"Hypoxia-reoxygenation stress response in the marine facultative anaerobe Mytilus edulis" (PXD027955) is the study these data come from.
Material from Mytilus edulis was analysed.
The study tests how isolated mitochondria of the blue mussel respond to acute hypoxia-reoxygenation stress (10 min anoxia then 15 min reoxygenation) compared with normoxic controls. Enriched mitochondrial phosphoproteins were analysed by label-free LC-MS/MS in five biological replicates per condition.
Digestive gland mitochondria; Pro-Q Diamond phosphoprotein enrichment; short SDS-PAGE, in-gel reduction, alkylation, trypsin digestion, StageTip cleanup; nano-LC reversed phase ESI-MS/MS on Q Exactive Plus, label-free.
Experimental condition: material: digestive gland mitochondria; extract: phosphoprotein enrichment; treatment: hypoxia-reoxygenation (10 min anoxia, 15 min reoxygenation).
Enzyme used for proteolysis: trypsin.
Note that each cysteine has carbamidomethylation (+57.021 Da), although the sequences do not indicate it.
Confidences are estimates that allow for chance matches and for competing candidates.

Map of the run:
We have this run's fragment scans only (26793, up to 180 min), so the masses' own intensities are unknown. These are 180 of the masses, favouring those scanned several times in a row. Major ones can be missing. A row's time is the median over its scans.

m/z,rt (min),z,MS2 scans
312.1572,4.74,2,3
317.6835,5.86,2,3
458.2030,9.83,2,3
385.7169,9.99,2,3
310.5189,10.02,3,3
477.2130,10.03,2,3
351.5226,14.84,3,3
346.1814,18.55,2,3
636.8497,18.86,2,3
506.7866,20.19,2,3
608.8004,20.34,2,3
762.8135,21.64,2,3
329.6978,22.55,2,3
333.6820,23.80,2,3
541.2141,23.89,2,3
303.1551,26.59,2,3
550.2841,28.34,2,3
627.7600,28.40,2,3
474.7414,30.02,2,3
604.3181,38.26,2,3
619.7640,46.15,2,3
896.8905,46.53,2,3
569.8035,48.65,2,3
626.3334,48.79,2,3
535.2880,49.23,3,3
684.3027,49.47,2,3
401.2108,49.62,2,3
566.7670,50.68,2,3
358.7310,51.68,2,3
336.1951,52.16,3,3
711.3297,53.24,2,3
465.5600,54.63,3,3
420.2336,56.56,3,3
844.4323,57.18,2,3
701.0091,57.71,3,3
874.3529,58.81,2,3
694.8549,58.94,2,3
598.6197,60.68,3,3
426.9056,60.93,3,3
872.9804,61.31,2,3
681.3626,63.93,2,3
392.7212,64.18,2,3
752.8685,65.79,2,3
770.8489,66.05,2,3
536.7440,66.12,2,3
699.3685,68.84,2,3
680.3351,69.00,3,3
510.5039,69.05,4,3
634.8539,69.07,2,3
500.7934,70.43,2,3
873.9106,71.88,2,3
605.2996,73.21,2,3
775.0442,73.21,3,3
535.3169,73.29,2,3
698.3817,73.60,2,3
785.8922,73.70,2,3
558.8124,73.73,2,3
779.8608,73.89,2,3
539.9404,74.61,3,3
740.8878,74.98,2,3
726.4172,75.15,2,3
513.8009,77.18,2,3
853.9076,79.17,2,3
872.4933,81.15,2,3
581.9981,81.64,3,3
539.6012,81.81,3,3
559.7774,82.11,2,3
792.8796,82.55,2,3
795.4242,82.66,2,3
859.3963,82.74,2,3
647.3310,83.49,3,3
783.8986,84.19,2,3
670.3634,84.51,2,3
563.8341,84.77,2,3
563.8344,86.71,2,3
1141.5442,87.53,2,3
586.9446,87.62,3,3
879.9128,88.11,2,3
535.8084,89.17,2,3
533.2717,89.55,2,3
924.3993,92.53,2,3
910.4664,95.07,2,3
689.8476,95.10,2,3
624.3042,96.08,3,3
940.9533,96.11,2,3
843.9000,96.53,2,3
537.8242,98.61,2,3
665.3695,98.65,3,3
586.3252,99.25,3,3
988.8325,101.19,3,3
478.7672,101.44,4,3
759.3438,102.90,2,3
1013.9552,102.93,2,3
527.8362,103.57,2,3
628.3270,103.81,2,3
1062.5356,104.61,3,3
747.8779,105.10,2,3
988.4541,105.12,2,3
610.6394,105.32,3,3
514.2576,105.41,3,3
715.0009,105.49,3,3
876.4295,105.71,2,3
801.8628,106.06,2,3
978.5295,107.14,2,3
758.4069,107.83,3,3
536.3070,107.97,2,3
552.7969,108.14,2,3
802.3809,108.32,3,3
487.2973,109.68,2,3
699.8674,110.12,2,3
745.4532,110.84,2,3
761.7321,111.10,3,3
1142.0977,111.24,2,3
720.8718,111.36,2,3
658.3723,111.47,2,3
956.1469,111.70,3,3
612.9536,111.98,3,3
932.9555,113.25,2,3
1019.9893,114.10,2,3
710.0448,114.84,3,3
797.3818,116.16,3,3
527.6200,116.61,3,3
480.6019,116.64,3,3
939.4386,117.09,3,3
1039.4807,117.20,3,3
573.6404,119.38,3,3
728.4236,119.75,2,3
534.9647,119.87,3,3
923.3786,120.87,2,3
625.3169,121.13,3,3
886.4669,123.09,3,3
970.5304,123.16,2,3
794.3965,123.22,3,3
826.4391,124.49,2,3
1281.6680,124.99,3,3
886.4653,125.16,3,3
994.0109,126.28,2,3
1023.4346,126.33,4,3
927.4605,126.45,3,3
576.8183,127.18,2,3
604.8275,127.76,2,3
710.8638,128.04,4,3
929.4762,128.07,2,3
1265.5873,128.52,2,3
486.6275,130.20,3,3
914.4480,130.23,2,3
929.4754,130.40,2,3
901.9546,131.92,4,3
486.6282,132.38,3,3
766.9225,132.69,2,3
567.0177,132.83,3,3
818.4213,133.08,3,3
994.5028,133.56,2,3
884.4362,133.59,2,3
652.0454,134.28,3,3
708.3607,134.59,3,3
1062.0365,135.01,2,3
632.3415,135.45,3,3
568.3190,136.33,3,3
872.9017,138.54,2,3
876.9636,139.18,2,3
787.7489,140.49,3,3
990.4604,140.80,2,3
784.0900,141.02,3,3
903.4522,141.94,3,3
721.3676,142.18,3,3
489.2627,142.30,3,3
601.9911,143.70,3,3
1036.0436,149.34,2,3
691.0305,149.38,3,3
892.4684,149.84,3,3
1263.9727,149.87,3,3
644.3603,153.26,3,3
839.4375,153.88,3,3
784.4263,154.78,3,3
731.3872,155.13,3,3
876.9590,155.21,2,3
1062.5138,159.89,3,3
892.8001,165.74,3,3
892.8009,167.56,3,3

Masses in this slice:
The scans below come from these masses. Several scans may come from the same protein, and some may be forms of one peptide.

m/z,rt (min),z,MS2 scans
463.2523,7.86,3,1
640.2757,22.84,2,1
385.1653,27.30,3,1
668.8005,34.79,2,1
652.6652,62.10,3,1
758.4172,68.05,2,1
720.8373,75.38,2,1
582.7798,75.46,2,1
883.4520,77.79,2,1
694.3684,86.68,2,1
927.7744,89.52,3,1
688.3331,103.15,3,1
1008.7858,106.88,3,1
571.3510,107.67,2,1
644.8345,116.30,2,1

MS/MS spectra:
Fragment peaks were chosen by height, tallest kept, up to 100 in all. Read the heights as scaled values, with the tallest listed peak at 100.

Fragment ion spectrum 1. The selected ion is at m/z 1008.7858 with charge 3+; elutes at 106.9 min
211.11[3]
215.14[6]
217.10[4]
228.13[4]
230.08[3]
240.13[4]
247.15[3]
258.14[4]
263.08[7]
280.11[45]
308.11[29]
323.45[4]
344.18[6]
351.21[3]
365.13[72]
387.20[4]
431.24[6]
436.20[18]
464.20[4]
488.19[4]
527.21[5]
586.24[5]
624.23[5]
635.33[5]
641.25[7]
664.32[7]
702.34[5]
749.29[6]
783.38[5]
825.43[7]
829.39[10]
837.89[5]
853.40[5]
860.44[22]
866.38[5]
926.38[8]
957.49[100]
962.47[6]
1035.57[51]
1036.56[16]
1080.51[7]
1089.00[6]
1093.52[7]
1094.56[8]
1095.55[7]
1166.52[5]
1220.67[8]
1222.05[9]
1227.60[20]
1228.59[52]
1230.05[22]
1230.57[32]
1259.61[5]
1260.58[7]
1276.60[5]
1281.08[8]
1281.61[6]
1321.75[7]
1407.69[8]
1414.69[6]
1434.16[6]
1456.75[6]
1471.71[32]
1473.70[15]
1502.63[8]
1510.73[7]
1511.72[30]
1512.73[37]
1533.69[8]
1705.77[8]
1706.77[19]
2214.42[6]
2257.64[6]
Peptide matches: unidentified

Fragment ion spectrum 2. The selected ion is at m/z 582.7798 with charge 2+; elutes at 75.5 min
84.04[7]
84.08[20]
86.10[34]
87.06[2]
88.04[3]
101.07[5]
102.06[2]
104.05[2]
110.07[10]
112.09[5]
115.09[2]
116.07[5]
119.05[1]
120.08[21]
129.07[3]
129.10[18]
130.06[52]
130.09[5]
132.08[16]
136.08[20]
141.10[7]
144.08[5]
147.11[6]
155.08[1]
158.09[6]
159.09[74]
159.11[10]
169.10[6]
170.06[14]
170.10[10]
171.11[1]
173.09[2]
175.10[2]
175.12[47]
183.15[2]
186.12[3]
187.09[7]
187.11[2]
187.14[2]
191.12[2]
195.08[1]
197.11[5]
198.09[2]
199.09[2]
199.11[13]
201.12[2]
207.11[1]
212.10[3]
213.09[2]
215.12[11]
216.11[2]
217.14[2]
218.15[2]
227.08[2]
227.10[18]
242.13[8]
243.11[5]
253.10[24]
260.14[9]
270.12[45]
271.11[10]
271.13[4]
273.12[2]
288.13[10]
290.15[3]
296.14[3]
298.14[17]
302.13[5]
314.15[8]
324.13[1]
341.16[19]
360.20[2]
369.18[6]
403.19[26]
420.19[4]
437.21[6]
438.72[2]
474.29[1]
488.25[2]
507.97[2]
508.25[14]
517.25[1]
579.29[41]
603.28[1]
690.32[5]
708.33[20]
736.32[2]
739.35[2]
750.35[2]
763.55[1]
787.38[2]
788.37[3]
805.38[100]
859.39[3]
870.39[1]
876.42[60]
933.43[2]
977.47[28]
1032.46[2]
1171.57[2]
Peptide matches:
1) WTAPEAAFDR with an M+1 precursor 90%
Protein: Tyrosine-protein kinase (MEDL_53516, A0A8S3U615)
Peak identities: 84.04 [immonium E-H2O], 88.04 [immonium D], 102.06 [immonium E], 112.09 [immonium R-NH3], 120.08 [immonium F], 141.10 [int. AP-CO], 155.08 [int. TA-H2O], 158.09 [y1-NH3], 159.09 [immonium W], 169.10 [int. AP], 173.09 [int. TA], 175.12 [y1], 199.11 [int. PE-CO], 227.10 [int. PE], 260.14 [a2], 270.12 [b2-H2O], 273.12 [y2-NH3], 288.13 [b2], 290.15 [y2], 298.14 [int. APE], 341.16 [b3-H2O], 369.18 [int. APEA], 403.19 [y7^2+], 420.19 [y3-NH3], 437.21 [y3], 438.72 [y8^2+], 508.25 [y4], 579.29 [y5], 690.32 [y6-H2O], 708.33 [y6], 805.38 [y7], 859.39 [y8-NH3], 876.42 [y8], 977.47 [y9]
Probable co-eluting peptide: SVDLFQDANR/2 at m/z 582.79, with 187.11 [b2], 302.13 [b3], 360.20 [y3], 603.28 [y5], 750.35 [y6]

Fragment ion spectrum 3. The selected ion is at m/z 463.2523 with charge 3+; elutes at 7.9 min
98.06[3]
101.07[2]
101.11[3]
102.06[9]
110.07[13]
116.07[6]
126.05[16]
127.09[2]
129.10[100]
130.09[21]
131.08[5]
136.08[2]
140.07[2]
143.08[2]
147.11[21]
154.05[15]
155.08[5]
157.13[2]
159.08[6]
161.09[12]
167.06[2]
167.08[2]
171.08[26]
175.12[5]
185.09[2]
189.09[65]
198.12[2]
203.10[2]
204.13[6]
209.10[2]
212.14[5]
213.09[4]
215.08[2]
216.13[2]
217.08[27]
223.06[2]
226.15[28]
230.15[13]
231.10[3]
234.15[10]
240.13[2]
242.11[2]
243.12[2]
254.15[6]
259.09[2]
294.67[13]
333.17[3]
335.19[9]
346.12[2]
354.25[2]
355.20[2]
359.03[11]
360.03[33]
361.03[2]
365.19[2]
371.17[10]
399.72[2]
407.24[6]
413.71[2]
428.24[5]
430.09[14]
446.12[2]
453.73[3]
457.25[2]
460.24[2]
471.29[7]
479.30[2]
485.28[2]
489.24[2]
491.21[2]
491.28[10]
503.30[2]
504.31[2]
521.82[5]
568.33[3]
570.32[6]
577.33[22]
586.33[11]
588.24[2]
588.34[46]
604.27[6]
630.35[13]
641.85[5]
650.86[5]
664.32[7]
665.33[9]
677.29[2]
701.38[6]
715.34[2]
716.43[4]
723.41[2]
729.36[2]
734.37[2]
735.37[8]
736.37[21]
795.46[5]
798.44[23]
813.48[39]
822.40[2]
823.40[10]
Peptide matches:
1) SEETKPKPGVTSK 99%
Protein: Complex I assembly factor TIMMDC1, mitochondrial (MEDL_66534, A0A8S3VFM0)
Peak identities: 101.11 [immonium K], 102.06 [immonium E], 129.10 [y1-H2O], 130.09 [y1-NH3], 147.11 [y1], 189.09 [a2], 216.13 [y2-H2O], 217.08 [b2], 234.15 [y2], 254.15 [int. PGV], 294.67 [y6^2+], 335.19 [y3], 346.12 [b3], 354.25 [int. KPK], 355.20 [int. PGVT], 407.24 [y8^2+], 457.25 [p-H2O^3+], 471.29 [y9^2+], 479.30 [int. PKPGV], 491.28 [y5], 521.82 [y10^2+], 570.32 [y6-H2O], 577.33 [y11-H2O^2+], 586.33 [y11^2+], 588.34 [y6], 641.85 [y12-H2O^2+], 650.86 [y12^2+], 716.43 [y7], 813.48 [y8]

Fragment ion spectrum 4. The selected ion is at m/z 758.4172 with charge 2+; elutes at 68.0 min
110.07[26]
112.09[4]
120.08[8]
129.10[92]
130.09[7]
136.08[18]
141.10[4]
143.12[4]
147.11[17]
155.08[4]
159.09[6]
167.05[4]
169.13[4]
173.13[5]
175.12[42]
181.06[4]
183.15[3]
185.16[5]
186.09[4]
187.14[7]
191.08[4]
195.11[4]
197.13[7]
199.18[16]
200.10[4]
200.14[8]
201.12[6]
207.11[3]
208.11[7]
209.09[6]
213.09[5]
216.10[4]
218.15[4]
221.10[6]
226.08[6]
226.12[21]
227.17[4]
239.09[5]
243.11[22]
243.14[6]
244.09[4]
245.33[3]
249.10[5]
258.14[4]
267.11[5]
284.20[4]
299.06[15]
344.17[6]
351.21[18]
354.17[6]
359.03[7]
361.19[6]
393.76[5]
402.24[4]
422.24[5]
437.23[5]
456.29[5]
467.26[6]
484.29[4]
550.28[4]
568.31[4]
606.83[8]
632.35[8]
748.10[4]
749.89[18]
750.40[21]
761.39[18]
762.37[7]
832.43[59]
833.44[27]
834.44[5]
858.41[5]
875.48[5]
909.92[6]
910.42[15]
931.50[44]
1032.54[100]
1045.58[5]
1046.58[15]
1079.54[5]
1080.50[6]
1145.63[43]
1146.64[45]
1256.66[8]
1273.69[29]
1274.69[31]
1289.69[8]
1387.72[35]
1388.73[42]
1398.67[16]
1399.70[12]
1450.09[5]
Peptide matches:
1) KNQLTVAEATVWR 99%
Protein: Potassium channel subfamily K member 9,Potassium channel subfamily K member 10,Potassium channel subfamily K member 16 (MEDL_19329, A0A8S3RDV3)
Peak identities: 112.09 [immonium R-NH3], 159.09 [immonium W], 175.12 [y1], 226.12 [b2-NH3], 243.14 [b2], 344.17 [y2-NH3], 354.17 [b3-NH3], 361.19 [y2], 456.29 [a4], 467.26 [b4-NH3], 484.29 [b4], 568.31 [b5-NH3], 632.35 [y5], 749.89 [p-NH3^2+], 761.39 [y6], 832.43 [y7], 931.50 [y8], 1032.54 [y9], 1145.63 [y10], 1146.64 [y10 13C], 1256.66 [y11-NH3], 1273.69 [y11], 1274.69 [y11 13C], 1387.72 [y12], 1388.73 [y12 13C]

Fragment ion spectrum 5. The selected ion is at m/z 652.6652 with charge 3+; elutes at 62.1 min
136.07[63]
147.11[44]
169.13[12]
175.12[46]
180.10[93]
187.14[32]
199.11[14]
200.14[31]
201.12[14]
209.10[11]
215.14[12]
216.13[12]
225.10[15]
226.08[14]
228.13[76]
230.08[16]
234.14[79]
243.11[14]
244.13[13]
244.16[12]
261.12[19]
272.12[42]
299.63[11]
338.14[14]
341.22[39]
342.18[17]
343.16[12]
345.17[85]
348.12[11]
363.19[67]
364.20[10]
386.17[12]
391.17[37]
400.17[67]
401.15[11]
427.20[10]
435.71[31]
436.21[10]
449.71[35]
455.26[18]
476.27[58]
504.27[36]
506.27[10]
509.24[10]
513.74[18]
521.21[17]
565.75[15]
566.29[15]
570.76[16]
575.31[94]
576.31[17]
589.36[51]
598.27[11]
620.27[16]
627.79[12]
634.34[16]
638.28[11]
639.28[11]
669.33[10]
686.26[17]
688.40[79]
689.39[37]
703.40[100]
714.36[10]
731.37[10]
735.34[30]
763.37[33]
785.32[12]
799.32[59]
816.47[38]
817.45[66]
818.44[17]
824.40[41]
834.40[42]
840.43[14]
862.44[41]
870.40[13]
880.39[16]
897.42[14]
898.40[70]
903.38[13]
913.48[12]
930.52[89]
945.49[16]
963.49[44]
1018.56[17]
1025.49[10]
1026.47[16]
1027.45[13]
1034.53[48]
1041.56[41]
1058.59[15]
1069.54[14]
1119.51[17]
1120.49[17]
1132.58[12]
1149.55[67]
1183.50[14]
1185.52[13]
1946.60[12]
Peptide matches:
1) IM[Oxidation]EAHSNVQNLNLIESK 99%
Protein: FERMT2 (MEDL_4522, A0A8S3PYD6)
Peak identities: 147.11 [y1], 216.13 [y2-H2O], 234.14 [y2], 261.12 [b2], 299.63 [b5^2+], 338.14 [int. EAH], 341.22 [int. LNL], 342.18 [int. NVQ], 343.16 [b6^2+], 345.17 [y3-H2O], 348.12 [int. M[Oxidation]EA], 363.19 [y3], 391.17 [b7-H2O^2+], 400.17 [b7^2+], 449.71 [b8^2+], 455.26 [int. VQNL], 476.27 [y4], 513.74 [b9^2+], 570.76 [b10^2+], 589.36 [y5], 598.27 [b5], 703.40 [y6], 735.34 [b7-CH4SO], 799.32 [b7], 816.47 [y7], 880.39 [b8-H2O], 898.40 [b8], 930.52 [y8], 1026.47 [b9], 1041.56 [y9-NH3], 1058.59 [y9]

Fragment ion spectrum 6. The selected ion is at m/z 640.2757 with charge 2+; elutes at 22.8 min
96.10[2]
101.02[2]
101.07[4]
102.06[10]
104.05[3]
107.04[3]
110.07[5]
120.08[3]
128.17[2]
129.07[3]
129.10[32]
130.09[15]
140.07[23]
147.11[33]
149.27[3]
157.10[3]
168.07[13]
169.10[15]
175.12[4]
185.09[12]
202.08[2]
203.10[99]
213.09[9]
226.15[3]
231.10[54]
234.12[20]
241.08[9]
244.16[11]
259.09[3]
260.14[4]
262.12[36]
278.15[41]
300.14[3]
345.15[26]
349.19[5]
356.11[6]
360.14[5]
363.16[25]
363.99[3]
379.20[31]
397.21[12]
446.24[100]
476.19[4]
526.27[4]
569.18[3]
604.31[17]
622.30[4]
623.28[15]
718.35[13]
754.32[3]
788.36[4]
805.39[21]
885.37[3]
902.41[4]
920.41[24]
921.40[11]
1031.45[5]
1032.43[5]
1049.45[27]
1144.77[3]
Peptide matches:
1) TEEDSNGTPAMK 99%
Protein: FERMT2 (MEDL_4522, A0A8S3PYD6)
Peak identities: 102.06 [immonium E], 104.05 [immonium M], 129.10 [y1-H2O], 130.09 [y1-NH3], 147.11 [y1], 169.10 [int. PA], 202.08 [int. SN], 203.10 [a2], 213.09 [b2-H2O], 231.10 [b2], 241.08 [int. EE-H2O], 259.09 [int. EE], 260.14 [y2-H2O], 278.15 [y2], 300.14 [int. PAM], 349.19 [y3], 360.14 [b3], 446.24 [y4], 604.31 [y6], 718.35 [y7], 788.36 [y8-NH3], 805.39 [y8], 902.41 [y9-H2O], 920.41 [y9], 1031.45 [y10-H2O], 1032.43 [y10-NH3], 1049.45 [y10]

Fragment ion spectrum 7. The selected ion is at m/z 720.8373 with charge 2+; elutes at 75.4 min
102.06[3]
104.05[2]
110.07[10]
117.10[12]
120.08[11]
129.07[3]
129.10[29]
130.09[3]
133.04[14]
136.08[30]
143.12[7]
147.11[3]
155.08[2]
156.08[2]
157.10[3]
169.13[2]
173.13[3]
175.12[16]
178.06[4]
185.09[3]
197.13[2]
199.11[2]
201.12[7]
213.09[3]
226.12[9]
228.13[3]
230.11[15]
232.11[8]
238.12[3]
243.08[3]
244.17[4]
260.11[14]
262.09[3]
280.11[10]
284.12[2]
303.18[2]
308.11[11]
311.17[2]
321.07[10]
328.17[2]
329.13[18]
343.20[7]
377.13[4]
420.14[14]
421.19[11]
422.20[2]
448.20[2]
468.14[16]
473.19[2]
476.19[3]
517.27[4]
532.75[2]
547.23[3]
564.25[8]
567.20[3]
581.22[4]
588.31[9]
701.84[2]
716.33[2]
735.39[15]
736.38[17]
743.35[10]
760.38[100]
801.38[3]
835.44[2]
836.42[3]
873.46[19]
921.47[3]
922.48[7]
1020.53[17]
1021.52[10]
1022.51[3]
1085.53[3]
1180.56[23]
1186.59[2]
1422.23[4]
Peptide matches:
1) VCCFLPVTCQR with an M+1 precursor 99%
Protein: SLC5A6 (MEDL_6259, A0A8S3Q3W2)
Peak identities: 120.08 [immonium F], 133.04 [immonium C(cam)], 175.12 [y1], 232.11 [a2], 260.11 [b2], 303.18 [y2], 420.14 [b3], 421.19 [int. CFL], 468.14 [int. CCF], 547.23 [y4-NH3], 564.25 [y4], 567.20 [b4], 581.22 [int. CCFL], 743.35 [y6-NH3], 760.38 [y6], 873.46 [y7], 1020.53 [y8], 1180.56 [y9]

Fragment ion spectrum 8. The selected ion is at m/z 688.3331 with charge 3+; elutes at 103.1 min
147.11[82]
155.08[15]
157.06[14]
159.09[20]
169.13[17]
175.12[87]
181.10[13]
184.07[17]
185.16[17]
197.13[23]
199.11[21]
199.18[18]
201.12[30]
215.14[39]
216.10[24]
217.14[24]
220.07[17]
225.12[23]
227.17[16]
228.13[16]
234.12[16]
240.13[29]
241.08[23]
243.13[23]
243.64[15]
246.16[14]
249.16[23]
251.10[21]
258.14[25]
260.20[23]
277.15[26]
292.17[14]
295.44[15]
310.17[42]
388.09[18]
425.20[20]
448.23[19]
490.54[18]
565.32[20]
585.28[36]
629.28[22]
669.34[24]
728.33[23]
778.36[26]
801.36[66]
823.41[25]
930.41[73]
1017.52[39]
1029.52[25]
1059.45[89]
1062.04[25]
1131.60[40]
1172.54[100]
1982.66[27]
Peptide matches:
1) KEEIDYLLEESEHMAAR 99%
Protein: dynamin GTPase (MEDL_19469, A0A8S3RA14)
Peak identities: 175.12 [y1], 240.13 [b2-H2O], 246.16 [y2], 258.14 [b2], 448.23 [y4], 585.28 [y5], 778.36 [b6], 801.36 [y7], 930.41 [y8], 1059.45 [y9], 1172.54 [y10]

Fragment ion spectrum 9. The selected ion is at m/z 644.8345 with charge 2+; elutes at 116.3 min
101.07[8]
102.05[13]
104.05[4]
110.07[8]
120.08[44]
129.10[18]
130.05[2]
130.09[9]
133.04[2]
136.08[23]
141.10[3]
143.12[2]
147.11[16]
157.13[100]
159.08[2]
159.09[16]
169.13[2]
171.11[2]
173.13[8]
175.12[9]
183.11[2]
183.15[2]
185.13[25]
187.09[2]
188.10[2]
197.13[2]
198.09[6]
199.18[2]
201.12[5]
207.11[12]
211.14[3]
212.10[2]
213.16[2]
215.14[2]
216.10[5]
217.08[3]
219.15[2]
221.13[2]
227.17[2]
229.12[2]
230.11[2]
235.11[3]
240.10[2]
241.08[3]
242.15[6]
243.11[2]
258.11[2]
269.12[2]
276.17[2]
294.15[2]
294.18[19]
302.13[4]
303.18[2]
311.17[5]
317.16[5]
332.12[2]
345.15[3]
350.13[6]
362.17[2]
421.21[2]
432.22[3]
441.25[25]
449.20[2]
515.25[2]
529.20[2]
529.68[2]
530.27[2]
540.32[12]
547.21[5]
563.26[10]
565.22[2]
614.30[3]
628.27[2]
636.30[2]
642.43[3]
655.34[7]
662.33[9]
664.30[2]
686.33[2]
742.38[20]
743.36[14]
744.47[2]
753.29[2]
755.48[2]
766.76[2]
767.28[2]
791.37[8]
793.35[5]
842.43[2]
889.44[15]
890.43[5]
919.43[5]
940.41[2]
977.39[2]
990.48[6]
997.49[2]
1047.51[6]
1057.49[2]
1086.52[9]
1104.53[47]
Peptide matches:
1) ALGGTFSDVFFK 99%
Protein: NRT (MEDL_68682, A0A8S3VPR2)
Peak identities: 120.08 [immonium F], 129.10 [y1-H2O], 130.09 [y1-NH3], 143.12 [int. LG-CO], 147.11 [y1], 157.13 [a2], 171.11 [int. LG], 185.13 [b2], 198.09 [int. GGT-H2O], 207.11 [int. FS-CO], 216.10 [int. GGT], 235.11 [int. FS], 242.15 [b3], 276.17 [y2-H2O], 294.18 [y2], 302.13 [int. SDV], 350.13 [int. FSD], 362.17 [int. DVF], 441.25 [y3], 449.20 [int. FSDV], 515.25 [y9-H2O^2+], 540.32 [y4], 655.34 [y5], 742.38 [y6], 889.44 [y7], 990.48 [y8], 1047.51 [y9], 1086.52 [y10-H2O], 1104.53 [y10]

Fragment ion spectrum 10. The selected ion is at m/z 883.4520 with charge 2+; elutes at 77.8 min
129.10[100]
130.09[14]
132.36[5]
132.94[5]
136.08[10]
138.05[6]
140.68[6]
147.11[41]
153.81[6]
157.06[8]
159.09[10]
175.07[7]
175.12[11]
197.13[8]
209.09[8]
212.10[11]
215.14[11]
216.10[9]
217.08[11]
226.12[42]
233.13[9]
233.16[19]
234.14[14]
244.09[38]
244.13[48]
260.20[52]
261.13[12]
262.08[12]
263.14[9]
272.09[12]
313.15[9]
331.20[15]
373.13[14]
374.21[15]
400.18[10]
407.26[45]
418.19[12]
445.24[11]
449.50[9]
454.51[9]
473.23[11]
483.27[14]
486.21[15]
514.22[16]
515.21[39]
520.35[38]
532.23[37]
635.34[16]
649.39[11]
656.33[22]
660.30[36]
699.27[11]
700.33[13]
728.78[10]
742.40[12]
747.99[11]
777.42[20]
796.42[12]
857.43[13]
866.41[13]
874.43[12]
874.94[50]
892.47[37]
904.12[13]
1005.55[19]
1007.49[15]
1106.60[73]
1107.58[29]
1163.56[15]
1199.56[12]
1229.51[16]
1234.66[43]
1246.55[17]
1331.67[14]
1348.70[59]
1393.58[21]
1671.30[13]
Peptide matches:
1) SSDKNQTLNEELFLK 99%
Protein: FERMT2 (MEDL_4522, A0A8S3PYD6)
Peak identities: 129.10 [y1-H2O], 130.09 [y1-NH3], 147.11 [y1], 157.06 [b2-H2O], 175.07 [b2], 197.13 [int. TL-H2O], 215.14 [int. TL], 216.10 [int. NE-CO], 244.09 [int. NE], 244.13 [int. DK], 260.20 [y2], 272.09 [b3-H2O], 373.13 [int. NEE], 400.18 [b4-H2O], 407.26 [y3], 418.19 [b4], 486.21 [int. LNEE], 514.22 [b5-H2O], 515.21 [b5-NH3], 520.35 [y4], 532.23 [b5], 649.39 [y5], 660.30 [b6], 796.42 [y13^2+], 874.43 [b8], 874.94 [p-NH3^2+], 892.47 [y7], 1005.55 [y8], 1106.60 [y9], 1229.51 [b11-NH3], 1234.66 [y10], 1246.55 [b11], 1331.67 [y11-NH3], 1348.70 [y11]

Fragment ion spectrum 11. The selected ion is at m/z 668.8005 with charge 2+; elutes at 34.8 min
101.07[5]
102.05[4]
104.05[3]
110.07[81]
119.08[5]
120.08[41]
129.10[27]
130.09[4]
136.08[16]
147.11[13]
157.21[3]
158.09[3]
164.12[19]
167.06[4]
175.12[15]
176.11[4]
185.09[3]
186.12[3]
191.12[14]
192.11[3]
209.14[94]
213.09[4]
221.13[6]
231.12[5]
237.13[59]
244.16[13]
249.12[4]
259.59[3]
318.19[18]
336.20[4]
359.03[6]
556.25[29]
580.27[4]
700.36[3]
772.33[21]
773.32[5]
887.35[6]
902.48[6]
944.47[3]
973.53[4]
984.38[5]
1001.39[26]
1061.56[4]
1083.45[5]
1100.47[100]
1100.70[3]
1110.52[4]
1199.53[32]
Peptide matches:
1) HVVNDTDMYSR 99%
Protein: SUEL-type lectin domain-containing protein (MEDL_32863, A0A8S3SMF4)
Peak identities: 104.05 [immonium M], 110.07 [immonium H], 136.08 [immonium Y], 158.09 [y1-NH3], 175.12 [y1], 209.14 [a2], 237.13 [b2], 318.19 [b3-H2O], 336.20 [b3], 556.25 [y4], 772.33 [y6], 887.35 [y7], 984.38 [y8-NH3], 1001.39 [y8], 1083.45 [y9-NH3], 1100.47 [y9], 1199.53 [y10]

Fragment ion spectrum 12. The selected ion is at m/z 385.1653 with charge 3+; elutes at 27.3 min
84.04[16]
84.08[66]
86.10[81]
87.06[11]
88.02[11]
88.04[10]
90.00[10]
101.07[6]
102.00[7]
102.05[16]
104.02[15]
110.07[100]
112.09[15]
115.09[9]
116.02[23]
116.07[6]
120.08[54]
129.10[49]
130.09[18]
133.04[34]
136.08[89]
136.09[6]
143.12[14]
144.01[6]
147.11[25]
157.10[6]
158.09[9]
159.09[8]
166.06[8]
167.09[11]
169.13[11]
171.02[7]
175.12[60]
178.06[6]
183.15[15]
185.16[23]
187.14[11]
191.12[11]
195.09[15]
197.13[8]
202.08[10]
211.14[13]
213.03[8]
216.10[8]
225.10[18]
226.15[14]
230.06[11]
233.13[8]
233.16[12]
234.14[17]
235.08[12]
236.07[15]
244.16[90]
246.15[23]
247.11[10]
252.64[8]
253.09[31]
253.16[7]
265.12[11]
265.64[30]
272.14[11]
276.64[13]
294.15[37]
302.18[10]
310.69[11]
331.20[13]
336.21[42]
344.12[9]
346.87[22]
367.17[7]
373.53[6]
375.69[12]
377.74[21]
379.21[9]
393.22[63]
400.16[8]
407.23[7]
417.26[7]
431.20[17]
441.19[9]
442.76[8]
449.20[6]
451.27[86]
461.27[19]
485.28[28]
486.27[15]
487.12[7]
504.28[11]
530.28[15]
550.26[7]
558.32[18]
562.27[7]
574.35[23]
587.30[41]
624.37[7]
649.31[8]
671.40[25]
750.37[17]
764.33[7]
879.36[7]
Peptide matches:
1) CNEYGHFAR 99%
Protein: Uncharacterized protein (MEDL_36151, A0A8S3SPZ7)
Peak identities: 84.04 [immonium E-H2O], 87.06 [immonium N], 102.05 [immonium E], 110.07 [immonium H], 112.09 [immonium R-NH3], 120.08 [immonium F], 133.04 [a1], 136.08 [immonium Y], 158.09 [y1-NH3], 175.12 [y1], 246.15 [y2], 265.64 [y4^2+], 294.15 [y5^2+], 367.17 [y6-NH3^2+], 375.69 [y6^2+], 393.22 [y3], 431.20 [y7-H2O^2+], 530.28 [y4], 587.30 [y5], 750.37 [y6]

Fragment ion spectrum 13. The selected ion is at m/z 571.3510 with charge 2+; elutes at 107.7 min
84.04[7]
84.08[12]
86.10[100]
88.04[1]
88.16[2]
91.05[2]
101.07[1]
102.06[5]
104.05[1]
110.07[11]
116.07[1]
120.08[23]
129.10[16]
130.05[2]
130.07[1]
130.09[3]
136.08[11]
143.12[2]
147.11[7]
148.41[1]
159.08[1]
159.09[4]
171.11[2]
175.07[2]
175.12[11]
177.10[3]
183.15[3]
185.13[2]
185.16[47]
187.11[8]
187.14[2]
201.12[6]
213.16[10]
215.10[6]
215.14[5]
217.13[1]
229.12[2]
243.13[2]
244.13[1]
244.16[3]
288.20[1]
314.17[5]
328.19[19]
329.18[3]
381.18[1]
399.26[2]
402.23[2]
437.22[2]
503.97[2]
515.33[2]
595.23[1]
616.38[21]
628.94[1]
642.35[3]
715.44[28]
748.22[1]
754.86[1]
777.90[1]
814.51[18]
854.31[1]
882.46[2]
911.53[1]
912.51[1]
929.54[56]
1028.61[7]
Peptide matches:
1) IVDVVTNLLR 99%
Protein: dynamin GTPase (MEDL_19469, A0A8S3RA14)
Peak identities: 86.10 [immonium L/I], 88.04 [immonium D], 175.12 [y1], 185.16 [a2], 187.11 [int. VD-CO], 201.12 [int. VT], 213.16 [b2], 215.10 [int. VD], 288.20 [y2], 314.17 [int. VDV], 328.19 [b3], 329.18 [int. TNL], 515.33 [y4], 616.38 [y5], 715.44 [y6], 814.51 [y7], 911.53 [y8-H2O], 912.51 [y8-NH3], 929.54 [y8], 1028.61 [y9]

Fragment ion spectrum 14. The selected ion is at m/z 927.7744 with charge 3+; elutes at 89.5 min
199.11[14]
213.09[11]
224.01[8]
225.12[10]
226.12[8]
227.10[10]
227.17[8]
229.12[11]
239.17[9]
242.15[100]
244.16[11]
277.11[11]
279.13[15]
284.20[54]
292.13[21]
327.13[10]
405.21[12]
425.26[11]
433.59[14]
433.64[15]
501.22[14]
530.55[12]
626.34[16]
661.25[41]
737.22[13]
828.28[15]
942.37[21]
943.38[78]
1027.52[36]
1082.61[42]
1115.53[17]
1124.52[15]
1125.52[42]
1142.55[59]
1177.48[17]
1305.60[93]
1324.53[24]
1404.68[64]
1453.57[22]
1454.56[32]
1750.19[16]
Peptide matches:
1) LQYQPEENTCLVYDSSNLSNLHR with an M+1 precursor 90%
Protein: TRIM2_3 (MEDL_20039, A0A8S3RH14)
Peak identities: 199.11 [int. PE-CO], 225.12 [b2-NH3], 226.12 [int. QP], 227.10 [int. PE], 242.15 [b2], 292.13 [int. QY], 405.21 [b3], 425.26 [y3], 626.34 [y5], 1027.52 [y9], 1124.52 [y19^2+], 1125.52 [y10-NH3], 1142.55 [y10], 1305.60 [y11], 1404.68 [y12]

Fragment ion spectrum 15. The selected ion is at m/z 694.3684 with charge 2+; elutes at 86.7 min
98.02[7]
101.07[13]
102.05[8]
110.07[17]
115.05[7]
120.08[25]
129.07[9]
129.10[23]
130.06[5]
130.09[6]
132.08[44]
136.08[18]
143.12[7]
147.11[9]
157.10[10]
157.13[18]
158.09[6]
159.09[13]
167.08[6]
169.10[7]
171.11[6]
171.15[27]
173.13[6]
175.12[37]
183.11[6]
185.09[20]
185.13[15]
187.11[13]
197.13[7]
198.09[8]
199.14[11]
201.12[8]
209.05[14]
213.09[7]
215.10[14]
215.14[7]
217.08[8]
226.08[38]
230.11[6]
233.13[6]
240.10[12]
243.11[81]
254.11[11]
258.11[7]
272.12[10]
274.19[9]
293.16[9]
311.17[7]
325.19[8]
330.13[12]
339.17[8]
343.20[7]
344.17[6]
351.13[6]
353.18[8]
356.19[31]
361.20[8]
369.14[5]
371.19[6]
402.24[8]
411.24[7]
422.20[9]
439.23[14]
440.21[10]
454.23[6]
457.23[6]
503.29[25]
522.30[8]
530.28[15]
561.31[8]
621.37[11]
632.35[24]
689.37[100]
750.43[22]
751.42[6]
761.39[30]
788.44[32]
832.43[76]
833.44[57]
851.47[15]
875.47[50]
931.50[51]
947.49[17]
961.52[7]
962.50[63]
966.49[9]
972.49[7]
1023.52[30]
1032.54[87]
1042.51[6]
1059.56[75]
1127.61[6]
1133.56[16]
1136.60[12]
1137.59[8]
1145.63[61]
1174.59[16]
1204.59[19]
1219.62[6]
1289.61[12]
Compared with scan 4, the neutral mass is about 128.10 Da lighter. Shared peaks include that scan's y1, y2, y5, y6, y7, y8, y9 and y10. Shifted by that mass: scan 4's b4 to 356.19 (b3 here).
Peptide matches:
1) NQLTVAEATVWR 99%
Protein: Potassium channel subfamily K member 9,Potassium channel subfamily K member 10,Potassium channel subfamily K member 16 (MEDL_19329, A0A8S3RDV3)
Peak identities: 101.07 [immonium Q], 102.05 [immonium E], 158.09 [y1-NH3], 159.09 [immonium W], 175.12 [y1], 226.08 [b2-NH3], 243.11 [b2], 254.11 [int. AEA-H2O], 272.12 [int. AEA], 325.19 [int. QLT-H2O], 339.17 [b3-NH3], 343.20 [int. QLT], 344.17 [y2-NH3], 356.19 [b3], 361.20 [y2], 371.19 [int. VAEA], 439.23 [b4-H2O], 440.21 [b4-NH3], 457.23 [b4], 561.31 [y4], 632.35 [y5], 761.39 [y6], 832.43 [y7], 931.50 [y8], 1032.54 [y9], 1127.61 [y10-H2O], 1145.63 [y10]

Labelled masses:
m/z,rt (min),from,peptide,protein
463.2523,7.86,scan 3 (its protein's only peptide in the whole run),SEETKPKPGVTSK,"Complex I assembly factor TIMMDC1, mitochondrial (A0A8S3VFM0) (rests on one peptide)"
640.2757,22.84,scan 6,TEEDSNGTPAMK,FERMT2 (A0A8S3PYD6)
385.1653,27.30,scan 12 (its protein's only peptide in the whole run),CNEYGHFAR,Uncharacterized protein (A0A8S3SPZ7) (rests on one peptide)
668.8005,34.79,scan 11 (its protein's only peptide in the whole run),HVVNDTDMYSR,SUEL-type lectin domain-containing protein (A0A8S3SMF4) (rests on one peptide)
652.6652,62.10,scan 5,IM[Oxidation]EAHSNVQNLNLIESK,FERMT2 (A0A8S3PYD6)
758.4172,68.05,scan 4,KNQLTVAEATVWR,"Potassium channel subfamily K member 9,Potassium channel subfamily K member 10,Potassium channel subfamily K member 16 (A0A8S3RDV3)"
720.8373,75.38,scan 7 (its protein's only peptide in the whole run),VCCFLPVTCQR with an M+1 precursor,SLC5A6 (A0A8S3Q3W2) (rests on one peptide)
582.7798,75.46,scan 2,WTAPEAAFDR with an M+1 precursor,Tyrosine-protein kinase (A0A8S3U615)
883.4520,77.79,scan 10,SSDKNQTLNEELFLK,FERMT2 (A0A8S3PYD6)
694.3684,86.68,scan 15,NQLTVAEATVWR,"Potassium channel subfamily K member 9,Potassium channel subfamily K member 10,Potassium channel subfamily K member 16 (A0A8S3RDV3)"
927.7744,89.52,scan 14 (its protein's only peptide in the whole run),LQYQPEENTCLVYDSSNLSNLHR with an M+1 precursor,TRIM2_3 (A0A8S3RH14) (rests on one peptide)
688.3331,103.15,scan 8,KEEIDYLLEESEHMAAR,dynamin GTPase (A0A8S3RA14)
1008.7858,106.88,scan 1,unassigned,-
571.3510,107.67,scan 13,IVDVVTNLLR,dynamin GTPase (A0A8S3RA14)
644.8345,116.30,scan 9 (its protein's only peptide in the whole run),ALGGTFSDVFFK,NRT (A0A8S3VPR2) (rests on one peptide)

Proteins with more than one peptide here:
- Scans 4 and 15: 2 peptides of Potassium channel subfamily K member 9,Potassium channel subfamily K member 10,Potassium channel subfamily K member 16 (MEDL_19329, A0A8S3RDV3). These scans cover residues 282-294 of its 568 residues.
- Scans 5, 6 and 10: 3 peptides of FERMT2 (MEDL_4522, A0A8S3PYD6). These scans cover residues 429-440, 532-548 and 652-666 of its 672 residues.
- Scans 8 and 13: 2 peptides of dynamin GTPase (MEDL_19469, A0A8S3RA14). These scans cover residues 464-473 and 663-679 of its 706 residues.